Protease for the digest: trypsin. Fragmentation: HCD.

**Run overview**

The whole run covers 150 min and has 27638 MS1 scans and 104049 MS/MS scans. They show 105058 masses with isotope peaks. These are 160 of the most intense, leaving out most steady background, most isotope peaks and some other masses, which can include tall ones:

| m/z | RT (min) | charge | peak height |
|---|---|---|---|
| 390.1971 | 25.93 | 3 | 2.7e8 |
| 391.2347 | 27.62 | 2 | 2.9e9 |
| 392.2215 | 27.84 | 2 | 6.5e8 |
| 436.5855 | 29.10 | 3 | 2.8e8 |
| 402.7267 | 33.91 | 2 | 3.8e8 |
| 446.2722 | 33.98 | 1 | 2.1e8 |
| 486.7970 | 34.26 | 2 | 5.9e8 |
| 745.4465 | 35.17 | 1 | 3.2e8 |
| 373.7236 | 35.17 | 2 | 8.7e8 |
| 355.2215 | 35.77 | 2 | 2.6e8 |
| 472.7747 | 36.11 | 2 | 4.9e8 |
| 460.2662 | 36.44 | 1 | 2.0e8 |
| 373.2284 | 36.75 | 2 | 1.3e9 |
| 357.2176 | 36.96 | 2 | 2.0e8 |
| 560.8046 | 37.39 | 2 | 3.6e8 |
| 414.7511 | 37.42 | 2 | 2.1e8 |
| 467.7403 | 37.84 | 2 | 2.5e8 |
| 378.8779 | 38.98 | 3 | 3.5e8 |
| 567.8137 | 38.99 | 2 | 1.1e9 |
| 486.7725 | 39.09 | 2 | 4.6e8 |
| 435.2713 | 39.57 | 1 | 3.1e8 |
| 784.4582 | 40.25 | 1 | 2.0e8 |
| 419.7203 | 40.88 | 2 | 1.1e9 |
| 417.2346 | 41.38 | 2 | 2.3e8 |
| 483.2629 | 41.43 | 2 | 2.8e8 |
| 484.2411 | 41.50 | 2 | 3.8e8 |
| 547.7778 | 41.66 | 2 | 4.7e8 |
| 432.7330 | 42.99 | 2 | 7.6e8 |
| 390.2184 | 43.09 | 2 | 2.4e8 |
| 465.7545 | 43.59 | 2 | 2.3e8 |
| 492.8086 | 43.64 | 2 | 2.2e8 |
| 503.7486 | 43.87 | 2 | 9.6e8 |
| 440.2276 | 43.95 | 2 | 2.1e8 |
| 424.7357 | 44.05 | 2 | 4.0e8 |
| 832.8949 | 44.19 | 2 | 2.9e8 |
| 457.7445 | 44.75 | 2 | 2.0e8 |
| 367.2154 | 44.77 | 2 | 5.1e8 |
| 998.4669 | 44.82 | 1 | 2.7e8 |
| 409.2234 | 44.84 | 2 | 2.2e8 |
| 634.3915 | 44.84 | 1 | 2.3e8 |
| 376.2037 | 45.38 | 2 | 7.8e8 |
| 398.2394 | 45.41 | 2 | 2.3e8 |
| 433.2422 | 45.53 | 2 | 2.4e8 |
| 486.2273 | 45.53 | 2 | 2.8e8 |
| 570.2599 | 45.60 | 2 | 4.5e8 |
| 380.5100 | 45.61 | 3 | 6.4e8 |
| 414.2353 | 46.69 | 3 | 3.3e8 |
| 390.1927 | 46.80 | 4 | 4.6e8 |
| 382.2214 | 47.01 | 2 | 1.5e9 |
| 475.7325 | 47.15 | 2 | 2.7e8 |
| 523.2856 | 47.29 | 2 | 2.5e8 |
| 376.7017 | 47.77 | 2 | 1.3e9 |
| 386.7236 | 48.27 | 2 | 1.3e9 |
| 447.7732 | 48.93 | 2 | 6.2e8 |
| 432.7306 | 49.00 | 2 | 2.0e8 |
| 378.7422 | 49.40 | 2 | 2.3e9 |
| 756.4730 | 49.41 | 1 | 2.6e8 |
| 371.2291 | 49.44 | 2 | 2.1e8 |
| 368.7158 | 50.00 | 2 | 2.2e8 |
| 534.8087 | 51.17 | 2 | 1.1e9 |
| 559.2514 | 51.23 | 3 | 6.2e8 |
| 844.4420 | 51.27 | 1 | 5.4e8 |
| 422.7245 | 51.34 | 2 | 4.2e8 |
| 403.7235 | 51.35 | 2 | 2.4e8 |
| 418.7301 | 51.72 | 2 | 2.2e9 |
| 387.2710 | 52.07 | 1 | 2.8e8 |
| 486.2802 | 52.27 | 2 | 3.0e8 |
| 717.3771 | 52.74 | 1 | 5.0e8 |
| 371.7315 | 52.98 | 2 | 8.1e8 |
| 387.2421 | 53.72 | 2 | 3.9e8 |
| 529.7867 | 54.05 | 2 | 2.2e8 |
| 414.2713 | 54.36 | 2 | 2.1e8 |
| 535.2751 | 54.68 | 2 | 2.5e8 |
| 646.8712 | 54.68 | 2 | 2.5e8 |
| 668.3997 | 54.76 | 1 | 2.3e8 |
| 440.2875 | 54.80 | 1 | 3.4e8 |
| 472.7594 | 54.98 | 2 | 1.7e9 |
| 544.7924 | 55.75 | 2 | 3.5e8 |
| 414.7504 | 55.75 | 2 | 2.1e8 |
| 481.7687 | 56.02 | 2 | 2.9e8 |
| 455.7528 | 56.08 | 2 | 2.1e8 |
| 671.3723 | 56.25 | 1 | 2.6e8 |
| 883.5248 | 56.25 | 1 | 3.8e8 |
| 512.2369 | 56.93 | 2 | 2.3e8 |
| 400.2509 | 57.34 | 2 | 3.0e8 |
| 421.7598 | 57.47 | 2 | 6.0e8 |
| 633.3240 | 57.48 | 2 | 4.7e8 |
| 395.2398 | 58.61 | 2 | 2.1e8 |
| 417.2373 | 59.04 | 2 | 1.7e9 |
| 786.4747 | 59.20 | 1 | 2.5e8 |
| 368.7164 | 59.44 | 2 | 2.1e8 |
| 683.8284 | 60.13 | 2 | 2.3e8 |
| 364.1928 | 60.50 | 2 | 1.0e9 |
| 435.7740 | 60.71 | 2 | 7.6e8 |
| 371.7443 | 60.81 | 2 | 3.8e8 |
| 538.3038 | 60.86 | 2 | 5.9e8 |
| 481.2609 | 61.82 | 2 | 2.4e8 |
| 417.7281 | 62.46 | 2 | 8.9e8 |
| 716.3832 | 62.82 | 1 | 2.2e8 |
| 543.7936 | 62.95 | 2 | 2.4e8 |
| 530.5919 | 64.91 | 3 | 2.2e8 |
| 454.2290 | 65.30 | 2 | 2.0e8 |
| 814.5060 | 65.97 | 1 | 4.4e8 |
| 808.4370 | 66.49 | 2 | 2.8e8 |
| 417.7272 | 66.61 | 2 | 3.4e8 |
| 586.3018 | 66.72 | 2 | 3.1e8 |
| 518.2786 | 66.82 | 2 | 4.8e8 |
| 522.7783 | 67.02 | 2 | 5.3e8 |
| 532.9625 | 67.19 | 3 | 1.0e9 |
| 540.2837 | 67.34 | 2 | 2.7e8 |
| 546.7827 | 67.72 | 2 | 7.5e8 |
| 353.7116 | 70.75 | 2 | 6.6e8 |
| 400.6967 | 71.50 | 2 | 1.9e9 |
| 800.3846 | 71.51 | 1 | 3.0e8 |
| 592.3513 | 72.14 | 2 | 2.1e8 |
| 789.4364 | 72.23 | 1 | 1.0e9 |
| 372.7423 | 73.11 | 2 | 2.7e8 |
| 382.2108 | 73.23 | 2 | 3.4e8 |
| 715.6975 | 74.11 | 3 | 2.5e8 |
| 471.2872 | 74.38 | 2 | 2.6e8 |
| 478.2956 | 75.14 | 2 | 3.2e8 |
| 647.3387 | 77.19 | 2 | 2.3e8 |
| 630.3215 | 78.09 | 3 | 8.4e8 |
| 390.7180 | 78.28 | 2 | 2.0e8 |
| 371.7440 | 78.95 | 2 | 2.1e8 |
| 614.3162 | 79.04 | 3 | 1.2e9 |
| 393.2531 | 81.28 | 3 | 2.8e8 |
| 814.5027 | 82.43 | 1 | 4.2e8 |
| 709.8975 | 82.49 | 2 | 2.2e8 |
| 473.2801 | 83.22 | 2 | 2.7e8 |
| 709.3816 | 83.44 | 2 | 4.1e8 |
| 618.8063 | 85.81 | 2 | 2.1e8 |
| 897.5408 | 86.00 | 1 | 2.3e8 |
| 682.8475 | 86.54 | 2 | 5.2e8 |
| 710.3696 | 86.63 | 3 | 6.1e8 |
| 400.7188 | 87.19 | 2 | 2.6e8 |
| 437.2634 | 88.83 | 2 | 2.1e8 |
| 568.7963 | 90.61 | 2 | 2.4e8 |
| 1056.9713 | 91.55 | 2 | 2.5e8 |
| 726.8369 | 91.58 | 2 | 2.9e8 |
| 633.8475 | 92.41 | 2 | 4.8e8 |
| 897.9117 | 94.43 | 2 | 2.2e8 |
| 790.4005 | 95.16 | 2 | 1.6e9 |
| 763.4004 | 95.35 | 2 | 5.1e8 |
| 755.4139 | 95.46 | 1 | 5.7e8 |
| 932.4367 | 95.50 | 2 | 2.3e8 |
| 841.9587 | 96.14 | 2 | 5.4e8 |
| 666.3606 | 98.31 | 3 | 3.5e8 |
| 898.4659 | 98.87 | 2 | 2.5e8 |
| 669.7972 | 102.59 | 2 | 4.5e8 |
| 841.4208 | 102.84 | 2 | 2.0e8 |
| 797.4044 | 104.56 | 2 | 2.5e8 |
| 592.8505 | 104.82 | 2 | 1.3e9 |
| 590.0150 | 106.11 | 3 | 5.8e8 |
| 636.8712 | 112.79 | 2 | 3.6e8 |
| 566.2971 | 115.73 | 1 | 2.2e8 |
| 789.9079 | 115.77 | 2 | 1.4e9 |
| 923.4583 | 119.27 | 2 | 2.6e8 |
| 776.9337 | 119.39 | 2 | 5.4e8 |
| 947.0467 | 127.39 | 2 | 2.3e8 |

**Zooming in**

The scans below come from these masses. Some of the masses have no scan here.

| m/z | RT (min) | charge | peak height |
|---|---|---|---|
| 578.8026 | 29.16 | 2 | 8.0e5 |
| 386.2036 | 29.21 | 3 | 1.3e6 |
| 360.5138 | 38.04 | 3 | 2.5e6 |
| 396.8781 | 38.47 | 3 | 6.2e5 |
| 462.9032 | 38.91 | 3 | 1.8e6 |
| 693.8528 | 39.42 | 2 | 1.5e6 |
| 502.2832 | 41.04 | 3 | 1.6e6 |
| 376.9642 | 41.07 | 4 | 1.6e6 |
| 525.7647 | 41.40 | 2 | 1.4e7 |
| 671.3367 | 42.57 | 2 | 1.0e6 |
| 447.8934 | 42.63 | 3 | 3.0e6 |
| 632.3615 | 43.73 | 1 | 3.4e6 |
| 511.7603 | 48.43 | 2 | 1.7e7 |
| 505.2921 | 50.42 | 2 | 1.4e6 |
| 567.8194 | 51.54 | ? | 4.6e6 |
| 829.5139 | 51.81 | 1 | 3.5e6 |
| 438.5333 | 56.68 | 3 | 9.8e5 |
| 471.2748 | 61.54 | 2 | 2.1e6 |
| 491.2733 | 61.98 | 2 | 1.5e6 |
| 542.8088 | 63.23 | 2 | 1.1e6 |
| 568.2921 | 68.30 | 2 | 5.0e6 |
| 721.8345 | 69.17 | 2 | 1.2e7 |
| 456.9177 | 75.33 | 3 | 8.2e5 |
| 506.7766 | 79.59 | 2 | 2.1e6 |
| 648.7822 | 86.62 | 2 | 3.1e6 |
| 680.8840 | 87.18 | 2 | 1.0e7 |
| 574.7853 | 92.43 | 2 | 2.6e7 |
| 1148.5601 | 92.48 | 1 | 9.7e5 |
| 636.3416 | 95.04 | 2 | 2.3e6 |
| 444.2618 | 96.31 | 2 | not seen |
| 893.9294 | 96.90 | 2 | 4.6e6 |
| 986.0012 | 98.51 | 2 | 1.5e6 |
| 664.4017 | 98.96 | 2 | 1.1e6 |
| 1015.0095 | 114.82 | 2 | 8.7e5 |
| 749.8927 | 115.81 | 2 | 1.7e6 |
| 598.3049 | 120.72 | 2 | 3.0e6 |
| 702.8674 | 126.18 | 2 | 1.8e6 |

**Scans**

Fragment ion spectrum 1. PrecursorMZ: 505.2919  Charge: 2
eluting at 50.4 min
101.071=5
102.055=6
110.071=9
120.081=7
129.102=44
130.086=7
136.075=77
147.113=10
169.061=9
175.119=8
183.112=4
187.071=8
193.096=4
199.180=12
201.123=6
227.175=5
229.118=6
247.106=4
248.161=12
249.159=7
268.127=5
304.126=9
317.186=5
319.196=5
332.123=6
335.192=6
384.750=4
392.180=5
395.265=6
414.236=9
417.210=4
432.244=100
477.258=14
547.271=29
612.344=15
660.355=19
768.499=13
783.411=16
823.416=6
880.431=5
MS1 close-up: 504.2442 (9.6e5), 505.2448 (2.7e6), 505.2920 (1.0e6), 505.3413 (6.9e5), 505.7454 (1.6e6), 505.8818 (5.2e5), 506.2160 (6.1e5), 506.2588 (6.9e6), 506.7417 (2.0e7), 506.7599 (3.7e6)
Leading candidate: ILGNPTAAPR
Certainty: fairly confident
Labelled peaks:
783.41: y8
612.34: y6
199.18: a2
175.12: y1
227.18: b2
Probable co-eluting peptide: EGYLDPSTK, charge 2, m/z 505.25; its peaks: y1 147.11, b2 187.07, y2 248.16, y3 335.19, y4 432.24, y5 547.27, y6 660.36, y7 823.42

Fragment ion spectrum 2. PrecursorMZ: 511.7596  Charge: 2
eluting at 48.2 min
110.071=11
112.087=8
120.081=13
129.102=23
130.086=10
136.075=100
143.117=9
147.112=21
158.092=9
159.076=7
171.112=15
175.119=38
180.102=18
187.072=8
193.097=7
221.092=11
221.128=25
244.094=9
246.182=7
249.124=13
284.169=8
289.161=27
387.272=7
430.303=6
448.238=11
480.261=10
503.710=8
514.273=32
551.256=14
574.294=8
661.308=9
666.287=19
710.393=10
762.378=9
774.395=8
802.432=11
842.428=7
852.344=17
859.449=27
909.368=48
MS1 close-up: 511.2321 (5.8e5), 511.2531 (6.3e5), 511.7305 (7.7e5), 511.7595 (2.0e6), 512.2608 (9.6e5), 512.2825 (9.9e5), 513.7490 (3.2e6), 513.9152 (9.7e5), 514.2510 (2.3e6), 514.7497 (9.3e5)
Leading candidate: YGNEEALVK
Certainty: confident
Labelled peaks:
136.08: Imm-Y
859.45: y8
129.10: y1-H2O
147.11: y1
802.43: y7
221.09: b2
130.09: y1-NH3
193.10: a2
842.43: y8-NH3
246.18: y2
430.30: y4

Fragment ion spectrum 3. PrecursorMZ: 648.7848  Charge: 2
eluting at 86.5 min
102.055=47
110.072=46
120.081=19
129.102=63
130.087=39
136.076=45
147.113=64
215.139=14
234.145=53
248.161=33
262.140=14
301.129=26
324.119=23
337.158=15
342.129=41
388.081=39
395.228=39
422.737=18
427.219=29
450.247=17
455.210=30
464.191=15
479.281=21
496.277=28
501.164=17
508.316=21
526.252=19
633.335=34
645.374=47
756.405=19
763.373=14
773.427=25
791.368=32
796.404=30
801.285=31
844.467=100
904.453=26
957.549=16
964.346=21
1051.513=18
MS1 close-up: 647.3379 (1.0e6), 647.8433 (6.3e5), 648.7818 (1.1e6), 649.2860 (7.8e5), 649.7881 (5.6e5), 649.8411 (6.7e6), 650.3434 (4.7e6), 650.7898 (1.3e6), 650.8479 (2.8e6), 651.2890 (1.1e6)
Leading candidate: C(pyrocam)DELYHYVSK
Certainty: leaning
Labelled peaks:
147.11: y1
129.10: y1-H2O
234.15: y2
102.06: Imm-E
110.07: Imm-H
136.08: Imm-Y
388.08: b3
130.09: y1-NH3
633.34: y5
801.29: b6
796.40: y6
496.28: y4
964.35: b7
501.16: b4
464.19: int(YHY)

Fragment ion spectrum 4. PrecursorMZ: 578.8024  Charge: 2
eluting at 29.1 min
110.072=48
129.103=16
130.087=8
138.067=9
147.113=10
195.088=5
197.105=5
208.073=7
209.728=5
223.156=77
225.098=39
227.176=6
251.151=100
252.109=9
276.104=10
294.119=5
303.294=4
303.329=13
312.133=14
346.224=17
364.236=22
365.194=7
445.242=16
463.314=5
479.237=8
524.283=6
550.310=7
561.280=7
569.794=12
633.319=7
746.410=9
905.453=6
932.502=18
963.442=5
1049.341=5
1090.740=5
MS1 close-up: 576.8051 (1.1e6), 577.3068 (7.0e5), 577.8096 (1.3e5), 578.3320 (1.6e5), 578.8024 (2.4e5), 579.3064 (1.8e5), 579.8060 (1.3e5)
Leading candidate: SHSVLSTPSNK
Certainty: confident
Labelled peaks:
110.07: Imm-H
225.10: b2
932.50: y9
129.10: y1-H2O
445.24: y4
312.13: b3
569.79: parent-H2O^2
147.11: y1
746.41: y7
130.09: y1-NH3
365.19: y7-NH3^2
633.32: y6
524.28: b5
197.11: a2
294.12: b3-H2O

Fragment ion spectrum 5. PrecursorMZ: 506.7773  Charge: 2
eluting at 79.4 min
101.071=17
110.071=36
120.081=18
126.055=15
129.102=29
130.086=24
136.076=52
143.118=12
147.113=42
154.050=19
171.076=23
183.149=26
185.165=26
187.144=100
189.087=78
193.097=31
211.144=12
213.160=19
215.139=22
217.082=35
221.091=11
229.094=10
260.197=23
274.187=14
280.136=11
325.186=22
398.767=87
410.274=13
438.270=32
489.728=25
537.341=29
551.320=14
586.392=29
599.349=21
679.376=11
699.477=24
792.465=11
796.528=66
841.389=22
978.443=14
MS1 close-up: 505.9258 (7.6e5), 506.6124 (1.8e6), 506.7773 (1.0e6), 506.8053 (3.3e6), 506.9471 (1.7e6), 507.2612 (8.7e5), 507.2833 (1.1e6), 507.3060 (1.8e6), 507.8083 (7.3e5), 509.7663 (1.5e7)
Leading candidate: GYLQAFVSK
Certainty: leaning
Labelled peaks:
136.08: Imm-Y
147.11: y1
193.10: a2
129.10: y1-H2O
130.09: y1-NH3
120.08: Imm-F
101.07: Imm-Q
551.32: y5
679.38: y6
221.09: b2
792.47: y7

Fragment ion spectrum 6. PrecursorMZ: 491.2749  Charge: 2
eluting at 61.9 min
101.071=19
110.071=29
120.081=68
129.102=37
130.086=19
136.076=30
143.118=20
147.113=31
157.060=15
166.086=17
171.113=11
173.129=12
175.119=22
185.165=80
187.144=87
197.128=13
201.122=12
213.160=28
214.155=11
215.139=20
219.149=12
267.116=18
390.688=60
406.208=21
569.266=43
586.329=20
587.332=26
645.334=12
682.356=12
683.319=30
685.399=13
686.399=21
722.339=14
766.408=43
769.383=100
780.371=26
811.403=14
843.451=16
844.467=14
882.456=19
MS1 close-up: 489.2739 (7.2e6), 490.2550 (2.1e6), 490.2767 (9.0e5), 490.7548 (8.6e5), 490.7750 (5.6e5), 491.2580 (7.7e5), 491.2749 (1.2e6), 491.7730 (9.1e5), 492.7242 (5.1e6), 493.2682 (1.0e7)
Leading candidate: VLSLYSSGR
Certainty: confident
Labelled peaks:
769.38: y7
185.17: a2
569.27: y5
136.08: Imm-Y
213.16: b2
175.12: y1
406.21: y4
682.36: y6

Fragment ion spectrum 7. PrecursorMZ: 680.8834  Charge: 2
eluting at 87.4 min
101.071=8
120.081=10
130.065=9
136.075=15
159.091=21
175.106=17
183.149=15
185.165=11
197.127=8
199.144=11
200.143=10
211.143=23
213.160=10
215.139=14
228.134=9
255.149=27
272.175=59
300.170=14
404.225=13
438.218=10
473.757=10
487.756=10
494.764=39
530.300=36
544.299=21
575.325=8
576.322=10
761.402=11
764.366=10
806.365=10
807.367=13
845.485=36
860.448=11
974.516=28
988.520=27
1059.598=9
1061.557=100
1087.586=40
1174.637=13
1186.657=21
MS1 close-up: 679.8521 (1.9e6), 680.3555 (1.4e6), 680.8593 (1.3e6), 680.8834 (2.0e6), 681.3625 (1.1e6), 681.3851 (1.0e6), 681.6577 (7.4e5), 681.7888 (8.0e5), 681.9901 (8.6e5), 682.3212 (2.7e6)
Leading candidate: LPLVGGHEGAGVVVG
Certainty: leaning
Labelled peaks:
1087.59: b12
494.76: b11^2
988.52: b11
211.14: b2
1186.66: b13
544.30: b12^2
175.11: y2
183.15: a2
1059.60: a12
228.13: int(AGV)

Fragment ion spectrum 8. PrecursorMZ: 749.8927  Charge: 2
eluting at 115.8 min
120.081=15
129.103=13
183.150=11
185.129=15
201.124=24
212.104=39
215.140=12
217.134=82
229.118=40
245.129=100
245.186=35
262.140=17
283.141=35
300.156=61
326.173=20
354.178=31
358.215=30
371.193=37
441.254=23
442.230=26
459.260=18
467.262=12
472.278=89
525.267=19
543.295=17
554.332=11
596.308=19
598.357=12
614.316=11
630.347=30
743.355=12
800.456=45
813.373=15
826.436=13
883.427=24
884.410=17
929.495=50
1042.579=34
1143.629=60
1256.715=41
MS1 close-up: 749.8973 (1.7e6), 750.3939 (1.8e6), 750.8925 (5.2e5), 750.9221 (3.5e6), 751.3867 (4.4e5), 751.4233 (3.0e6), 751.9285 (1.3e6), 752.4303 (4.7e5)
Leading candidate: DLAAATAESAPNAAIL
Certainty: confident
Labelled peaks:
300.16: b3
229.12: b2
371.19: b4
245.19: y2
283.14: int(APN)
354.18: int(APNA)
442.23: b5
201.12: a2
596.31: b7-H2O
525.27: b6-H2O
598.36: y6
467.26: int(PNAAI)
743.36: b8
614.32: b7

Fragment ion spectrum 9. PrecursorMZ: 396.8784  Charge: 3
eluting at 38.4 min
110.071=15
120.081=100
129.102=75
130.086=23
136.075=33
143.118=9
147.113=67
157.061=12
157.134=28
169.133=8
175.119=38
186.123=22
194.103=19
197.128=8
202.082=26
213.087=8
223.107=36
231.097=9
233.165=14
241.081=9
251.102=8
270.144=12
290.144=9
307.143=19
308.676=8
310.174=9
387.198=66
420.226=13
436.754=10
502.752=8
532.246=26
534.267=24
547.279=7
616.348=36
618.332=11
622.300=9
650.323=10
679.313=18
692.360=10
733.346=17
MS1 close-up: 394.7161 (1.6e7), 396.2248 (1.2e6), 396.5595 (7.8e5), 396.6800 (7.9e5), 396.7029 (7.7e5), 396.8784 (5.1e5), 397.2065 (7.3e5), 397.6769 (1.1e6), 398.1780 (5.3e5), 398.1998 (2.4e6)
Leading candidate: AIGTIDADKER
Certainty: leaning
Labelled peaks:
175.12: y1
157.13: a2
733.35: y6
502.75: y9^2
547.28: y4

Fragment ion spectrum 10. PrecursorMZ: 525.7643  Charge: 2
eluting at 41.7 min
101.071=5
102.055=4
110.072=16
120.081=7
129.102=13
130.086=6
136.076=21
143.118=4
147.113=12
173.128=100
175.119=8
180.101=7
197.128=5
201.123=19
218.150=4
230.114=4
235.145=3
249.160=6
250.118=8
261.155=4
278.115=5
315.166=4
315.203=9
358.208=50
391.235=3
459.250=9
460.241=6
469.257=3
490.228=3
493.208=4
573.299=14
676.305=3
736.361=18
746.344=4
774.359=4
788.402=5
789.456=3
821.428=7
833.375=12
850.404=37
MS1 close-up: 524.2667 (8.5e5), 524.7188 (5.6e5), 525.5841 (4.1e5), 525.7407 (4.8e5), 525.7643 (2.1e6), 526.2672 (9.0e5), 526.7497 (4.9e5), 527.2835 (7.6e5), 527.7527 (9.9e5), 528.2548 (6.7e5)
Leading candidate: SLNYNTPGGK
Certainty: confident
Labelled peaks:
173.13: a2
358.21: y4
850.40: y8
136.08: Imm-Y
201.12: b2
736.36: y7
573.30: y6
129.10: y1-H2O
833.38: y8-NH3
147.11: y1
250.12: int(NY-CO)
130.09: y1-NH3
278.12: int(NY)
315.17: b3
261.16: y3

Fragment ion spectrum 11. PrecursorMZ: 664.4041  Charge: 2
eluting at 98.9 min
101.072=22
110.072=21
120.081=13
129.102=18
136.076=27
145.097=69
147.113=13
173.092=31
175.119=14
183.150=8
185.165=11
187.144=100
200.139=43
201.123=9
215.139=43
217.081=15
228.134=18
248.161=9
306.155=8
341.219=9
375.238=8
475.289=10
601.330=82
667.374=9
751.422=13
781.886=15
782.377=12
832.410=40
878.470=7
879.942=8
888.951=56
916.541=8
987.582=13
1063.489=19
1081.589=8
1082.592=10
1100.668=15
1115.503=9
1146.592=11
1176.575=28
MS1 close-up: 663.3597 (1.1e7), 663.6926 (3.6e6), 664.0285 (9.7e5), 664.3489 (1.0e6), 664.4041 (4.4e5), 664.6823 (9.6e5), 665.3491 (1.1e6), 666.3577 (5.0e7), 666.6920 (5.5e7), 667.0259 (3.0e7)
Leading candidate: NILALQSISLQK
Certainty: fairly confident
Labelled peaks:
200.14: a2
101.07: Imm-Q
129.10: y1-H2O
228.13: b2
1100.67: y10
987.58: y9
147.11: y1
475.29: y4
341.22: b3
916.54: y8

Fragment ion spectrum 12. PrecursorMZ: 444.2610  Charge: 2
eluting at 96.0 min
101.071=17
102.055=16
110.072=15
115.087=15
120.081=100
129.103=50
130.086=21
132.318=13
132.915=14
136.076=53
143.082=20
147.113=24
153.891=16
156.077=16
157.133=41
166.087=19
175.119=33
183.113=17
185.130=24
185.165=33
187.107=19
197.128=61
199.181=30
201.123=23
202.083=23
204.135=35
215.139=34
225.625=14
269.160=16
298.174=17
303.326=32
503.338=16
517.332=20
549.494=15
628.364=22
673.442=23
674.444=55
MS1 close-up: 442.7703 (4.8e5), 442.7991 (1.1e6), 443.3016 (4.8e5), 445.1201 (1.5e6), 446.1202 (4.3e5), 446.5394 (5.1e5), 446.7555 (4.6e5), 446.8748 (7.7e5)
Leading candidate: no confident match

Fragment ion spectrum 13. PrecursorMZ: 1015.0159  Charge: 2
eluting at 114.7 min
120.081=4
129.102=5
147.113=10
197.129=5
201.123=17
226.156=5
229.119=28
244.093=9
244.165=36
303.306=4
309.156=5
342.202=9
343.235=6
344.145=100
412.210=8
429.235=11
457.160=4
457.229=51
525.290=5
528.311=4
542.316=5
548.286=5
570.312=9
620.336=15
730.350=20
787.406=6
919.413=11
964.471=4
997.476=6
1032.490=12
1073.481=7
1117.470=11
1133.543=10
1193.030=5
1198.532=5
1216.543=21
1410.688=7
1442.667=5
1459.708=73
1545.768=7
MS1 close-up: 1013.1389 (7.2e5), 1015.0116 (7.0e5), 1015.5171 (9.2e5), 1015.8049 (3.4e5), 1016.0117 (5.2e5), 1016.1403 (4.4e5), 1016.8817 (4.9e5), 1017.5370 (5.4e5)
Leading candidate: DLDLLPTQTLC(cam)C(cam)AGGAVPK
Certainty: fairly confident
Labelled peaks:
344.15: b3
1459.71: y14
457.23: b4
244.17: y2
229.12: b2
730.35: y14^2
201.12: a2
1032.49: y10
429.24: a4
919.41: y9
1133.54: y11
147.11: y1
570.31: b5
342.20: int(LDL)
343.24: y3
542.32: a5
1442.67: y14-NH3
129.10: y1-H2O
197.13: int(VP)
226.16: y2-H2O
528.31: y6

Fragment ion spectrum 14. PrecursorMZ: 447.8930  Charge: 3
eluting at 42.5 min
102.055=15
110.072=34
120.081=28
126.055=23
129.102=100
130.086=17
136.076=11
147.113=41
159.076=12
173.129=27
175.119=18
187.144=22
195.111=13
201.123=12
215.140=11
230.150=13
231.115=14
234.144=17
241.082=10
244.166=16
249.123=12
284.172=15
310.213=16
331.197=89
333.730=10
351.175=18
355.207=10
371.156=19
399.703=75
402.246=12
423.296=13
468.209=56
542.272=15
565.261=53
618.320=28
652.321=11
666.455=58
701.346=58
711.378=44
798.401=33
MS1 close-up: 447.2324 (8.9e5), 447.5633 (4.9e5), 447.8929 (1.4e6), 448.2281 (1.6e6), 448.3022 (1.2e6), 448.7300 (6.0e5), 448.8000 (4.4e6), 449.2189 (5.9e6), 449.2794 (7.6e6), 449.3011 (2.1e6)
Leading candidate: EESATLGAEVAHK
Certainty: fairly confident
Labelled peaks:
129.10: y1-H2O
711.38: y7
147.11: y1
110.07: Imm-H
130.09: y1-NH3
102.06: a1
284.17: y2
241.08: b2-H2O
355.21: y3

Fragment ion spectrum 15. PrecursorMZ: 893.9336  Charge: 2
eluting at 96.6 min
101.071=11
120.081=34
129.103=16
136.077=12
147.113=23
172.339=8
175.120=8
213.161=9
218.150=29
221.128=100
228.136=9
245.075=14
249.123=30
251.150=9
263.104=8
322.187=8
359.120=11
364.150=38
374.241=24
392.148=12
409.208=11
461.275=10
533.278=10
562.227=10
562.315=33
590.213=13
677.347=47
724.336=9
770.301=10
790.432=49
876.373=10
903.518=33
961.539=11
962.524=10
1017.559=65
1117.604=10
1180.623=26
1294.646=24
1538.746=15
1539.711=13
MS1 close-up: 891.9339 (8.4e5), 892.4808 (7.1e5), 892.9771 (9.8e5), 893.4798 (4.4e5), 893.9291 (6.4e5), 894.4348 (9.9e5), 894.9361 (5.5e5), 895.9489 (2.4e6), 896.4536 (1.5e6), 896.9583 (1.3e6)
Leading candidate: TFDENYNLLDTSGVAK
Certainty: confident
Labelled peaks:
221.13: a2
1017.56: y10
790.43: y8
677.35: y7
364.15: b3
120.08: Imm-F
562.32: y6
903.52: y9
249.12: b2
218.15: y2
1180.62: y11
374.24: y4
147.11: y1
129.10: y1-H2O
1538.75: y14
245.08: int(DE)
590.21: b5-NH3
136.08: Imm-Y
392.15: int(FDE)
359.12: int(DEN)
770.30: b6
461.28: y5
228.14: int(NL)
263.10: int(FD)

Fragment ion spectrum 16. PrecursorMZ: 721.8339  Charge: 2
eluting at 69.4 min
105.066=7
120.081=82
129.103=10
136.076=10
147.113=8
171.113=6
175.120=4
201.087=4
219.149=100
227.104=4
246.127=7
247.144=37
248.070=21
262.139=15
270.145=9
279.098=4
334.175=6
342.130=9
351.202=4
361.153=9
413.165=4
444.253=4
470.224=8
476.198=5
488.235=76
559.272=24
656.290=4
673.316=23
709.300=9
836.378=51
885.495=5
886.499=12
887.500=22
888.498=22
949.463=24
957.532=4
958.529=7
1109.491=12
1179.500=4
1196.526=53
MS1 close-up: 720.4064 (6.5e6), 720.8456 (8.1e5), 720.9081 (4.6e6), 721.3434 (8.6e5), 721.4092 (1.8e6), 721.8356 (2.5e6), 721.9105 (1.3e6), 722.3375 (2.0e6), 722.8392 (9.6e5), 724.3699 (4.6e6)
Leading candidate: FVSC(cam)IYNAPEDK
Certainty: confident
Labelled peaks:
219.15: a2
120.08: Imm-F
488.24: y4
1196.53: y10
836.38: y7
247.14: b2
559.27: y5
949.46: y8
673.32: y6
248.07: int(SC(cam))
262.14: y2
1109.49: y9
136.08: Imm-Y
129.10: y1-H2O
361.15: int(SC(cam)I)
342.13: int(PED)
147.11: y1
470.22: y4-H2O
334.18: b3
476.20: b4-H2O
656.29: y6-NH3
1179.50: y10-NH3
227.10: int(PE)
413.17: int(APED)

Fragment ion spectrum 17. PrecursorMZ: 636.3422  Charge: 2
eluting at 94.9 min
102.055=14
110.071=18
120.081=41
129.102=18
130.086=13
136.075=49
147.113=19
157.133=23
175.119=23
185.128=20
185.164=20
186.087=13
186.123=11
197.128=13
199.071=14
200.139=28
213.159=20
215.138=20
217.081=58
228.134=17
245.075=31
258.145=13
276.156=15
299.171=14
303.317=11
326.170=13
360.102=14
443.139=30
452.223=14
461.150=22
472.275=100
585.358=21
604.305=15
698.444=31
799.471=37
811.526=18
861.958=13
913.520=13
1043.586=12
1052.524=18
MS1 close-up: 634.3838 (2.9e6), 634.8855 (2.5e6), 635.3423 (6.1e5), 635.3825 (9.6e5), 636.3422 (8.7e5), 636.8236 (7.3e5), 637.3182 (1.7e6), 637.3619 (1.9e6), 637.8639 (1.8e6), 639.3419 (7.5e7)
Leading candidate: DEDTILIPVEK
Certainty: confident
Labelled peaks:
472.28: y4
217.08: a2
245.08: b2
698.44: y6
443.14: b4-H2O
461.15: b4
585.36: y5
215.14: int(TI)
147.11: y1
129.10: y1-H2O
811.53: y7
276.16: y2
102.06: Imm-E
360.10: b3
258.15: y2-H2O
326.17: int(PVE)
197.13: int(PV)
130.09: y1-NH3

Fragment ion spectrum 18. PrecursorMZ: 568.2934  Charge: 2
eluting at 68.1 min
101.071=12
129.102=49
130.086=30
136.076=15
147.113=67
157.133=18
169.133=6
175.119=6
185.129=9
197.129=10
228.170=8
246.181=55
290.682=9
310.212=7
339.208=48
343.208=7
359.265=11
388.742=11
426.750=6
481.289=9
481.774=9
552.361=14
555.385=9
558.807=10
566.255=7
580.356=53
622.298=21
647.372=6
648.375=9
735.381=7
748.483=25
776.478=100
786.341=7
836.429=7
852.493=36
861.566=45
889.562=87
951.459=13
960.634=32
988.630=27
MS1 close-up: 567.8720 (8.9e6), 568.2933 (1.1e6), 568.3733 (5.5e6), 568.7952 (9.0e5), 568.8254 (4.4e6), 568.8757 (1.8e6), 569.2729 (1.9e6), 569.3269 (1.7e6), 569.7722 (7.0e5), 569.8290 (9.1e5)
Leading candidate: ALDTISSIC(cam)R
Certainty: fairly confident
Labelled peaks:
622.30: y5
157.13: a2
951.46: y8
185.13: b2
836.43: y7
735.38: y6
175.12: y1

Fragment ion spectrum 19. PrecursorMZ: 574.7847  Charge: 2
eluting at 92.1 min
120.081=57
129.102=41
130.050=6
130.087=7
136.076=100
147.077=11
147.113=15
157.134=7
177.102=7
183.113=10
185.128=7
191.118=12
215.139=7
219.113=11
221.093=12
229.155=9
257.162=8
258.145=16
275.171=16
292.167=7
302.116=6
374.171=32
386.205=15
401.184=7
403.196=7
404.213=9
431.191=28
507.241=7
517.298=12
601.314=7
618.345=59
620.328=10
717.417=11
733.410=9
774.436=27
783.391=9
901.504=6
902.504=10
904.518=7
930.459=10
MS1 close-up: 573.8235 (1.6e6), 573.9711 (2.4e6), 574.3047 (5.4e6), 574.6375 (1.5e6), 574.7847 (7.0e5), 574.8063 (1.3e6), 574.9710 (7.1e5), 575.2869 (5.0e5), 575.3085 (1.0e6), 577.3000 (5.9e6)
Leading candidate: FAFYLGDTSK
Certainty: confident
Labelled peaks:
136.08: Imm-Y
120.08: Imm-F
129.10: y1-H2O
147.11: y1
191.12: a2
219.11: b2
930.46: y8
620.33: y6
783.39: y7
507.24: y5
130.09: y1-NH3

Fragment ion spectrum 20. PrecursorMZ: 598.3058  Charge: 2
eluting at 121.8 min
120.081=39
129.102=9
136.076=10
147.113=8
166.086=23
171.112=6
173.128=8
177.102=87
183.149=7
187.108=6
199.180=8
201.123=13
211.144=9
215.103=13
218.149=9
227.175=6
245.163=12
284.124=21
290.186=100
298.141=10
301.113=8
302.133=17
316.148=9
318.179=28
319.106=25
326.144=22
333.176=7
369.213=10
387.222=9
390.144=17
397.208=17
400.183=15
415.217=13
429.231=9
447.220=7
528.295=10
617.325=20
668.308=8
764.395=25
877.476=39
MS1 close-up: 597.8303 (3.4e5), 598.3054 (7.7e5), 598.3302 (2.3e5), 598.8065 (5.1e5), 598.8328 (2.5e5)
Leading candidate: LSDIVYPNM(ox)K
Certainty: leaning
Labelled peaks:
326.14: y5-NH3^2
201.12: b2
136.08: Imm-Y
528.30: b5
298.14: b3-H2O
429.23: b4
316.15: b3
129.10: y1-H2O
173.13: a2
147.11: y1
668.31: y5

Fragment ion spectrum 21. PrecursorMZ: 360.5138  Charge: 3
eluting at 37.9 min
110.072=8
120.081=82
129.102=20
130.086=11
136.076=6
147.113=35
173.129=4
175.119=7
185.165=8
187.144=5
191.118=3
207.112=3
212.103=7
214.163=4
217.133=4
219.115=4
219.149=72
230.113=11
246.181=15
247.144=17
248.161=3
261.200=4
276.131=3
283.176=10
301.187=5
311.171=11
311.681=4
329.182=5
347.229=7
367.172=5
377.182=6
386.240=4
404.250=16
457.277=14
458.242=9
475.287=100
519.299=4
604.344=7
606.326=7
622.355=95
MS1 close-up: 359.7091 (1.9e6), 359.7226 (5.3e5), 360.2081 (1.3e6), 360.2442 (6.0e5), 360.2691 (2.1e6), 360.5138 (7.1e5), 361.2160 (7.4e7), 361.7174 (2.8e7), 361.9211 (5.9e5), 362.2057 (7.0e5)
Leading candidate: VLAYEHPGGH
Certainty: tentative
Labelled peaks:
185.17: a2
110.07: Imm-H
136.08: Imm-Y
367.17: y4

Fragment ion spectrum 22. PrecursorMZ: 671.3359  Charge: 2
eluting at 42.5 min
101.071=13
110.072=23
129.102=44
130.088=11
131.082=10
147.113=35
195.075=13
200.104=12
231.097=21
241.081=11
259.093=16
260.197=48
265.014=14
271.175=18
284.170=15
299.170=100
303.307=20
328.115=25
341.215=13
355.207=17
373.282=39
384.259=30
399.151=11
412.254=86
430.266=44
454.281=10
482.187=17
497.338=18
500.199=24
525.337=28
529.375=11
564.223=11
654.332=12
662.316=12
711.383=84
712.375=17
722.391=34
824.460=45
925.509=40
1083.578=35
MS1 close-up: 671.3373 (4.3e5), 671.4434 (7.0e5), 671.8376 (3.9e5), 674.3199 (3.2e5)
Same neutral mass as scan 14, in a different charge state and at about the same time. The peaks in common include scan 14's y1, y2, y3 and y7.
Leading candidate: EESATLGAEVAHK
Certainty: confident
Labelled peaks:
711.38: y7
824.46: y8
129.10: y1-H2O
925.51: y9
1083.58: y11
147.11: y1
328.12: b3-H2O
500.20: b5-H2O
110.07: Imm-H
231.10: a2
355.21: y3
259.09: b2
284.17: y2
399.15: b4-H2O
241.08: b2-H2O
130.09: y1-NH3
454.28: y4

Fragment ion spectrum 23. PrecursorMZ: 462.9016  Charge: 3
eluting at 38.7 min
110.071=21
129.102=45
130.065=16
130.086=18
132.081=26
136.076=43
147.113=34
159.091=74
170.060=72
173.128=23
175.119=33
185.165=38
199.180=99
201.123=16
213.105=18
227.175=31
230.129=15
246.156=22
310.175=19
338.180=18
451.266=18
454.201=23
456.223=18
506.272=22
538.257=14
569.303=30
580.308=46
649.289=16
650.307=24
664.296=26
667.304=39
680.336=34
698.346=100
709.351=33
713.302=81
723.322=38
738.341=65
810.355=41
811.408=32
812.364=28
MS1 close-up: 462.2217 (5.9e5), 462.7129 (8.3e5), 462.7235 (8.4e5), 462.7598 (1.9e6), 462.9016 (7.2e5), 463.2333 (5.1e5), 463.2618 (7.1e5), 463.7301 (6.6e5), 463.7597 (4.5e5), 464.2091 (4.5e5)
Leading candidate: KEPPATVEEC(cam)VK
Certainty: tentative
Labelled peaks:
129.10: y1-H2O
147.11: y1
664.30: y5
130.09: y1-NH3

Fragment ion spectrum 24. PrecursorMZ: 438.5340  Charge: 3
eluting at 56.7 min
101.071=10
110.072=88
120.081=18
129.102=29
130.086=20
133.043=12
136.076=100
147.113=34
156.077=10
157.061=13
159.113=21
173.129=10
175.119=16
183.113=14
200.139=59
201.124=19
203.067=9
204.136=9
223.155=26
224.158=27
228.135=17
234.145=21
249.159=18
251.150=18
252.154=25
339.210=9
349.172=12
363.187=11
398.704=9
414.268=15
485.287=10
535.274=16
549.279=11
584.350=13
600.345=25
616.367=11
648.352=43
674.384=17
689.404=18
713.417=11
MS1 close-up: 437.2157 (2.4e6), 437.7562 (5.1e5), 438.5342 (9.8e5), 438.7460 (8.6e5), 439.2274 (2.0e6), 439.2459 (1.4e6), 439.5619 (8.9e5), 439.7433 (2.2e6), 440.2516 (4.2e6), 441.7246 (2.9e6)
Leading candidate: C(cam)DELYHYVSK
Certainty: fairly confident
Labelled peaks:
136.08: Imm-Y
110.07: Imm-H
147.11: y1
129.10: y1-H2O
234.15: y2
130.09: y1-NH3
133.04: a1
398.70: y6^2

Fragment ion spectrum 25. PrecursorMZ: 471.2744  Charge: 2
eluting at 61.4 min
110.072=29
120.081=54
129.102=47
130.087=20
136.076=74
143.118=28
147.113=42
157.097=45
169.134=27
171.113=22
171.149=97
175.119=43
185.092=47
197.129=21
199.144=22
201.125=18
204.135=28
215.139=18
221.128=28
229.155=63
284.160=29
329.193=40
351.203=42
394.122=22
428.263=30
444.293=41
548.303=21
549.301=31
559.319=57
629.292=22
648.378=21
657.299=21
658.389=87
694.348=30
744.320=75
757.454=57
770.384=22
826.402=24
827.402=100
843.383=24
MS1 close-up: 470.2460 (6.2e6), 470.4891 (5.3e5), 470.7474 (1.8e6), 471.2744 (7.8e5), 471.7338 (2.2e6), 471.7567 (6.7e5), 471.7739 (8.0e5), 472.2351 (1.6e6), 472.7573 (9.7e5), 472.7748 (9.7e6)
Leading candidate: SPVVDGIVR
Certainty: confident
Labelled peaks:
658.39: y6
559.32: y5
757.45: y7
185.09: b2
157.10: a2
175.12: y1
444.29: y4
284.16: b3
Probable co-eluting peptide: VVDYDFGK, charge 2, m/z 471.73; its peaks: y1 147.11, b2 199.14, y2 204.14, y3 351.20, y5 629.29, y6 744.32, y7 843.38

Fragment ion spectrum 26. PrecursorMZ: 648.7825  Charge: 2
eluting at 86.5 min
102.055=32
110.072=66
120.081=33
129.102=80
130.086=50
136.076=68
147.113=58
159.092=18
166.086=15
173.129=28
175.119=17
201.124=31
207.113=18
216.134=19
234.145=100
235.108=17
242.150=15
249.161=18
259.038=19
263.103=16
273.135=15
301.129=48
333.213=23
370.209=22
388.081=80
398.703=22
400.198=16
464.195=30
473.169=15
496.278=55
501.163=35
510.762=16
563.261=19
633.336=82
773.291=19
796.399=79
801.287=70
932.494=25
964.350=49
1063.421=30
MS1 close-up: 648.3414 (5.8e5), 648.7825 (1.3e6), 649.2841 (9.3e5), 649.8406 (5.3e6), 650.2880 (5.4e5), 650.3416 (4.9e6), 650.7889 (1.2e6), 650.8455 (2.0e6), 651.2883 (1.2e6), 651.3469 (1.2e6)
Against scan 24, this peptide measures about 17.03 Da lighter. Recurring here: that scan's y1, y2 and y6^2.
Leading candidate: C(pyrocam)DELYHYVSK
Certainty: leaning
Labelled peaks:
234.15: y2
633.34: y5
129.10: y1-H2O
388.08: b3
796.40: y6
801.29: b6
136.08: Imm-Y
110.07: Imm-H
147.11: y1
496.28: y4
130.09: y1-NH3
964.35: b7
301.13: int(YH)
501.16: b4
102.06: Imm-E
1063.42: b8
464.20: int(YHY)
333.21: y3
398.70: y6^2
773.29: a6
259.04: b2
563.26: int(YHYV)
216.13: y2-H2O
400.20: int(HYV)
510.76: y8-H2O^2
473.17: a4
273.14: int(YH-CO)

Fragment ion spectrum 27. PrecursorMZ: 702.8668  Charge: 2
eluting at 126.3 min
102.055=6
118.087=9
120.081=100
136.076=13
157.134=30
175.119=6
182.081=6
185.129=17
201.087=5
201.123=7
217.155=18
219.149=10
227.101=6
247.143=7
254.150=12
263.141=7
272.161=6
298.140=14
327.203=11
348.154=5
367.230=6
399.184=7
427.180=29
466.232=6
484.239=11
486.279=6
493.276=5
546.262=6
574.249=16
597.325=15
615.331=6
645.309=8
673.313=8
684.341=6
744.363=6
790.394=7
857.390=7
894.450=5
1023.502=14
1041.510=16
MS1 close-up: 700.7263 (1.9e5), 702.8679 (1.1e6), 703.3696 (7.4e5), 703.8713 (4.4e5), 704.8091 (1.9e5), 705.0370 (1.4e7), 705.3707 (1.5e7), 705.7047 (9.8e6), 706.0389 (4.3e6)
Leading candidate: AISLTEPEAEFVV
Certainty: confident
Labelled peaks:
120.08: Imm-F
157.13: a2
427.18: int(EPEA)
217.16: y2
185.13: b2
574.25: int(PEAEF)
1041.51: b10
597.33: b6-H2O
1023.50: b10-H2O
298.14: int(PEA)
254.15: b3-H2O
219.15: int(FV-CO)
118.09: y1
790.39: y7
247.14: int(FV)
201.12: int(IS)
227.10: int(EP)
367.23: b4-H2O
272.16: b3
102.06: Imm-E
615.33: b6
201.09: int(EA)
348.15: int(AEF)
894.45: b9-H2O

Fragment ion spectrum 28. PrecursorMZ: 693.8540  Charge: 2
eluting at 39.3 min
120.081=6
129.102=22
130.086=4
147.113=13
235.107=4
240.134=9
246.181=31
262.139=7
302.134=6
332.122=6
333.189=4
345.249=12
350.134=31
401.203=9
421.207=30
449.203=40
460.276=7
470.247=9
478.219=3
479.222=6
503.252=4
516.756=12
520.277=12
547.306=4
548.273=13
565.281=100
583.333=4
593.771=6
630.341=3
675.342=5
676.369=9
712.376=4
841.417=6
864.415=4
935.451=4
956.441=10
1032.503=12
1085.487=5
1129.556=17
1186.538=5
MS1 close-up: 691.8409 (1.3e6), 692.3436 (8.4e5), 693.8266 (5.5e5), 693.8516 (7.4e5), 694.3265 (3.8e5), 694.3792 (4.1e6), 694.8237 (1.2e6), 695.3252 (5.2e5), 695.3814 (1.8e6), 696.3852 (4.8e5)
Leading candidate: KEPPATVEEC(cam)VK
Certainty: confident
Labelled peaks:
565.28: y10^2
246.18: y2
129.10: y1-H2O
1129.56: y10
147.11: y1
1032.50: y9
516.76: y9^2
240.13: b2-H2O
401.20: int(ATVE)
130.09: y1-NH3
864.42: y7
935.45: y8
Probable co-eluting peptide: LSTEDEEIHSAR, charge 2, m/z 693.83; its peaks: y3 333.19, y4 470.25, y5 583.33, y6 712.38, y7 841.42, y8 956.44, y9 1085.49, y10 1186.54

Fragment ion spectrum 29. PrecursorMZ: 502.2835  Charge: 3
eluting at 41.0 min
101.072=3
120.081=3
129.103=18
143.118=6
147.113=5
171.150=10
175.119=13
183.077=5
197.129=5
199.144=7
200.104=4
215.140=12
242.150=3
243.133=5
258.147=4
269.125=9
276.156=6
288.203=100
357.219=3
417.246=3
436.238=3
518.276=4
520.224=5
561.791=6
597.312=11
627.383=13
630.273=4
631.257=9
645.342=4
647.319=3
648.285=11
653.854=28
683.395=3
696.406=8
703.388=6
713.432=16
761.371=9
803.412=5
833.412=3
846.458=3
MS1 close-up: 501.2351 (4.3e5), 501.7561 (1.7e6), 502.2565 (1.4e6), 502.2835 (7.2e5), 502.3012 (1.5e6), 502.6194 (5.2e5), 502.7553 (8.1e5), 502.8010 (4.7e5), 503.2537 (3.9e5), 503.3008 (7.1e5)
Leading candidate: VVLASHLGRPNGER
Certainty: fairly confident
Labelled peaks:
653.85: y12^2
175.12: y1
597.31: y11^2
171.15: a2
269.13: int(PNG)
199.14: b2
561.79: y10^2
703.39: y13^2
645.34: y12-NH3^2
518.28: y9^2
436.24: y12^3

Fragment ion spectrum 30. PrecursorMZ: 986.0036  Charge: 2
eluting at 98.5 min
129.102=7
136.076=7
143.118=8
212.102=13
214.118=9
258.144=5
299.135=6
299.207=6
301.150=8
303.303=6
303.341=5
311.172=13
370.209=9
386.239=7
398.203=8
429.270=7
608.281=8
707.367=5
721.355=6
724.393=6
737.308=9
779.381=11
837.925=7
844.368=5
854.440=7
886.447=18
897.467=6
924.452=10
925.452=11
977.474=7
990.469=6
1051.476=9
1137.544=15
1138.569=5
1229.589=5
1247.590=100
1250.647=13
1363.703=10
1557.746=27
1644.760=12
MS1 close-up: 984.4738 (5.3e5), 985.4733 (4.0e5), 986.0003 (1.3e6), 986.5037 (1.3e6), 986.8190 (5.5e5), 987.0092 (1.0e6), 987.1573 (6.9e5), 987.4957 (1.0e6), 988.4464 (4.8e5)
Leading candidate: GVGISPNVPVNSISDLC(cam)DK
Certainty: fairly confident
Labelled peaks:
1247.59: y11
1557.75: y14
311.17: int(PNV)
212.10: int(PN)
1644.76: y15
779.38: y14^2
214.12: b3
737.31: y6
1051.48: y9
398.20: int(SPNV)
301.15: int(VNS)
977.47: parent-NH3^2
129.10: a2
299.14: int(SPN)
724.39: b8
258.14: int(GIS)
1229.59: y11-H2O
707.37: b8-NH3

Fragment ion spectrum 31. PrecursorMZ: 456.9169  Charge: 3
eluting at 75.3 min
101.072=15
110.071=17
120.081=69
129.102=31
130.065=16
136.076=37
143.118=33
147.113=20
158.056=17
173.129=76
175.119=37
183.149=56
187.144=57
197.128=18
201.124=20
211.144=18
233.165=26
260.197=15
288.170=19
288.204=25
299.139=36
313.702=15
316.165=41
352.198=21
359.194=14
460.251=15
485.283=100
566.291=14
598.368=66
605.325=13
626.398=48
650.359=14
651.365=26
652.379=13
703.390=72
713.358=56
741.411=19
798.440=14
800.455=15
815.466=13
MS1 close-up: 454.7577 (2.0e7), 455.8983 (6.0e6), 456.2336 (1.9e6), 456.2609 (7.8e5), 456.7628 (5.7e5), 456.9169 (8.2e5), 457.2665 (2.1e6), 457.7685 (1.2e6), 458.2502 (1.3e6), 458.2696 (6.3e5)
Leading candidate: no peptide assigned

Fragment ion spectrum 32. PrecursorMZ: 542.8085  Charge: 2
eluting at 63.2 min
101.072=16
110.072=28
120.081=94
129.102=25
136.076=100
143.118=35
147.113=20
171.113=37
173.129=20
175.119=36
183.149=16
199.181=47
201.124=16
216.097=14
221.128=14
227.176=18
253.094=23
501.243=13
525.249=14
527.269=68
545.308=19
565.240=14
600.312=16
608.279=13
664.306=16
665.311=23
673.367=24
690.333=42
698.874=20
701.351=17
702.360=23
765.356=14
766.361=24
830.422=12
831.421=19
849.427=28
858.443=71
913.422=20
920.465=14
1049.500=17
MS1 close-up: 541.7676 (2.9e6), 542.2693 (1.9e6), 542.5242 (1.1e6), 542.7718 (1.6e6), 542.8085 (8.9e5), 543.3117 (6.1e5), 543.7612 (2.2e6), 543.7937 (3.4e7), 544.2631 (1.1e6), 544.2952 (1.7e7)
Leading candidate: LLGQQALEGR
Certainty: leaning
Labelled peaks:
858.44: y8
199.18: a2
175.12: y1
673.37: y6
545.31: y5
227.18: b2
101.07: Imm-Q

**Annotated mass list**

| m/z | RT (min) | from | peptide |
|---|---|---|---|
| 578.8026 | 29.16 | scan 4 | SHSVLSTPSNK |
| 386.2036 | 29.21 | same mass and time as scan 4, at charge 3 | SHSVLSTPSNK |
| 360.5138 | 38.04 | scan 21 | VLAYEHPGGH (uncertain) |
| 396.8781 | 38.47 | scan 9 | AIGTIDADKER (uncertain) |
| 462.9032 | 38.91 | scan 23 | KEPPATVEEC(cam)VK (uncertain) |
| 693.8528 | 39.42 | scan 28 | KEPPATVEEC(cam)VK |
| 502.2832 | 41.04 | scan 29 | VVLASHLGRPNGER |
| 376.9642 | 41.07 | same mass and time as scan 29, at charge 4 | VVLASHLGRPNGER |
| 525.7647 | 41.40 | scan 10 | SLNYNTPGGK |
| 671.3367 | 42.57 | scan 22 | EESATLGAEVAHK |
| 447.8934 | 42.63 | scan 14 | EESATLGAEVAHK |
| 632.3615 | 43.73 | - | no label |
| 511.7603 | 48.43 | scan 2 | YGNEEALVK |
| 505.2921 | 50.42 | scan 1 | ILGNPTAAPR |
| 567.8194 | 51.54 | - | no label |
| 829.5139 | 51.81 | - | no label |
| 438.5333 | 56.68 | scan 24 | C(cam)DELYHYVSK |
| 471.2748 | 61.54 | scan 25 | SPVVDGIVR |
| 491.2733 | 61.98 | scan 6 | VLSLYSSGR |
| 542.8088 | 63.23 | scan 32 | LLGQQALEGR (uncertain) |
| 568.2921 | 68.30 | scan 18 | ALDTISSIC(cam)R |
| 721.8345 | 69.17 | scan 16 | FVSC(cam)IYNAPEDK |
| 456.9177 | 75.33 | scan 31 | no label |
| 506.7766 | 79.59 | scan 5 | GYLQAFVSK (uncertain) |
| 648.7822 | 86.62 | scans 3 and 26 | C(pyrocam)DELYHYVSK (uncertain) |
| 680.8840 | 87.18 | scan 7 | LPLVGGHEGAGVVVG (uncertain) |
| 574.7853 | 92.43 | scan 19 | FAFYLGDTSK |
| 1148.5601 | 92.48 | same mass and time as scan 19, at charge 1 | FAFYLGDTSK |
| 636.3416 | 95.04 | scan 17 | DEDTILIPVEK |
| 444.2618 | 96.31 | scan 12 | no label |
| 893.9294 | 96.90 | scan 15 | TFDENYNLLDTSGVAK |
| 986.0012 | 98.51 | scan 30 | GVGISPNVPVNSISDLC(cam)DK |
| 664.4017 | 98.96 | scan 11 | NILALQSISLQK |
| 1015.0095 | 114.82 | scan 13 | DLDLLPTQTLC(cam)C(cam)AGGAVPK |
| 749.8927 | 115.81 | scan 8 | DLAAATAESAPNAAIL |
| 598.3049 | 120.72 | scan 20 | LSDIVYPNM(ox)K (uncertain) |
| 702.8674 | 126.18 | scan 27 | AISLTEPEAEFVV |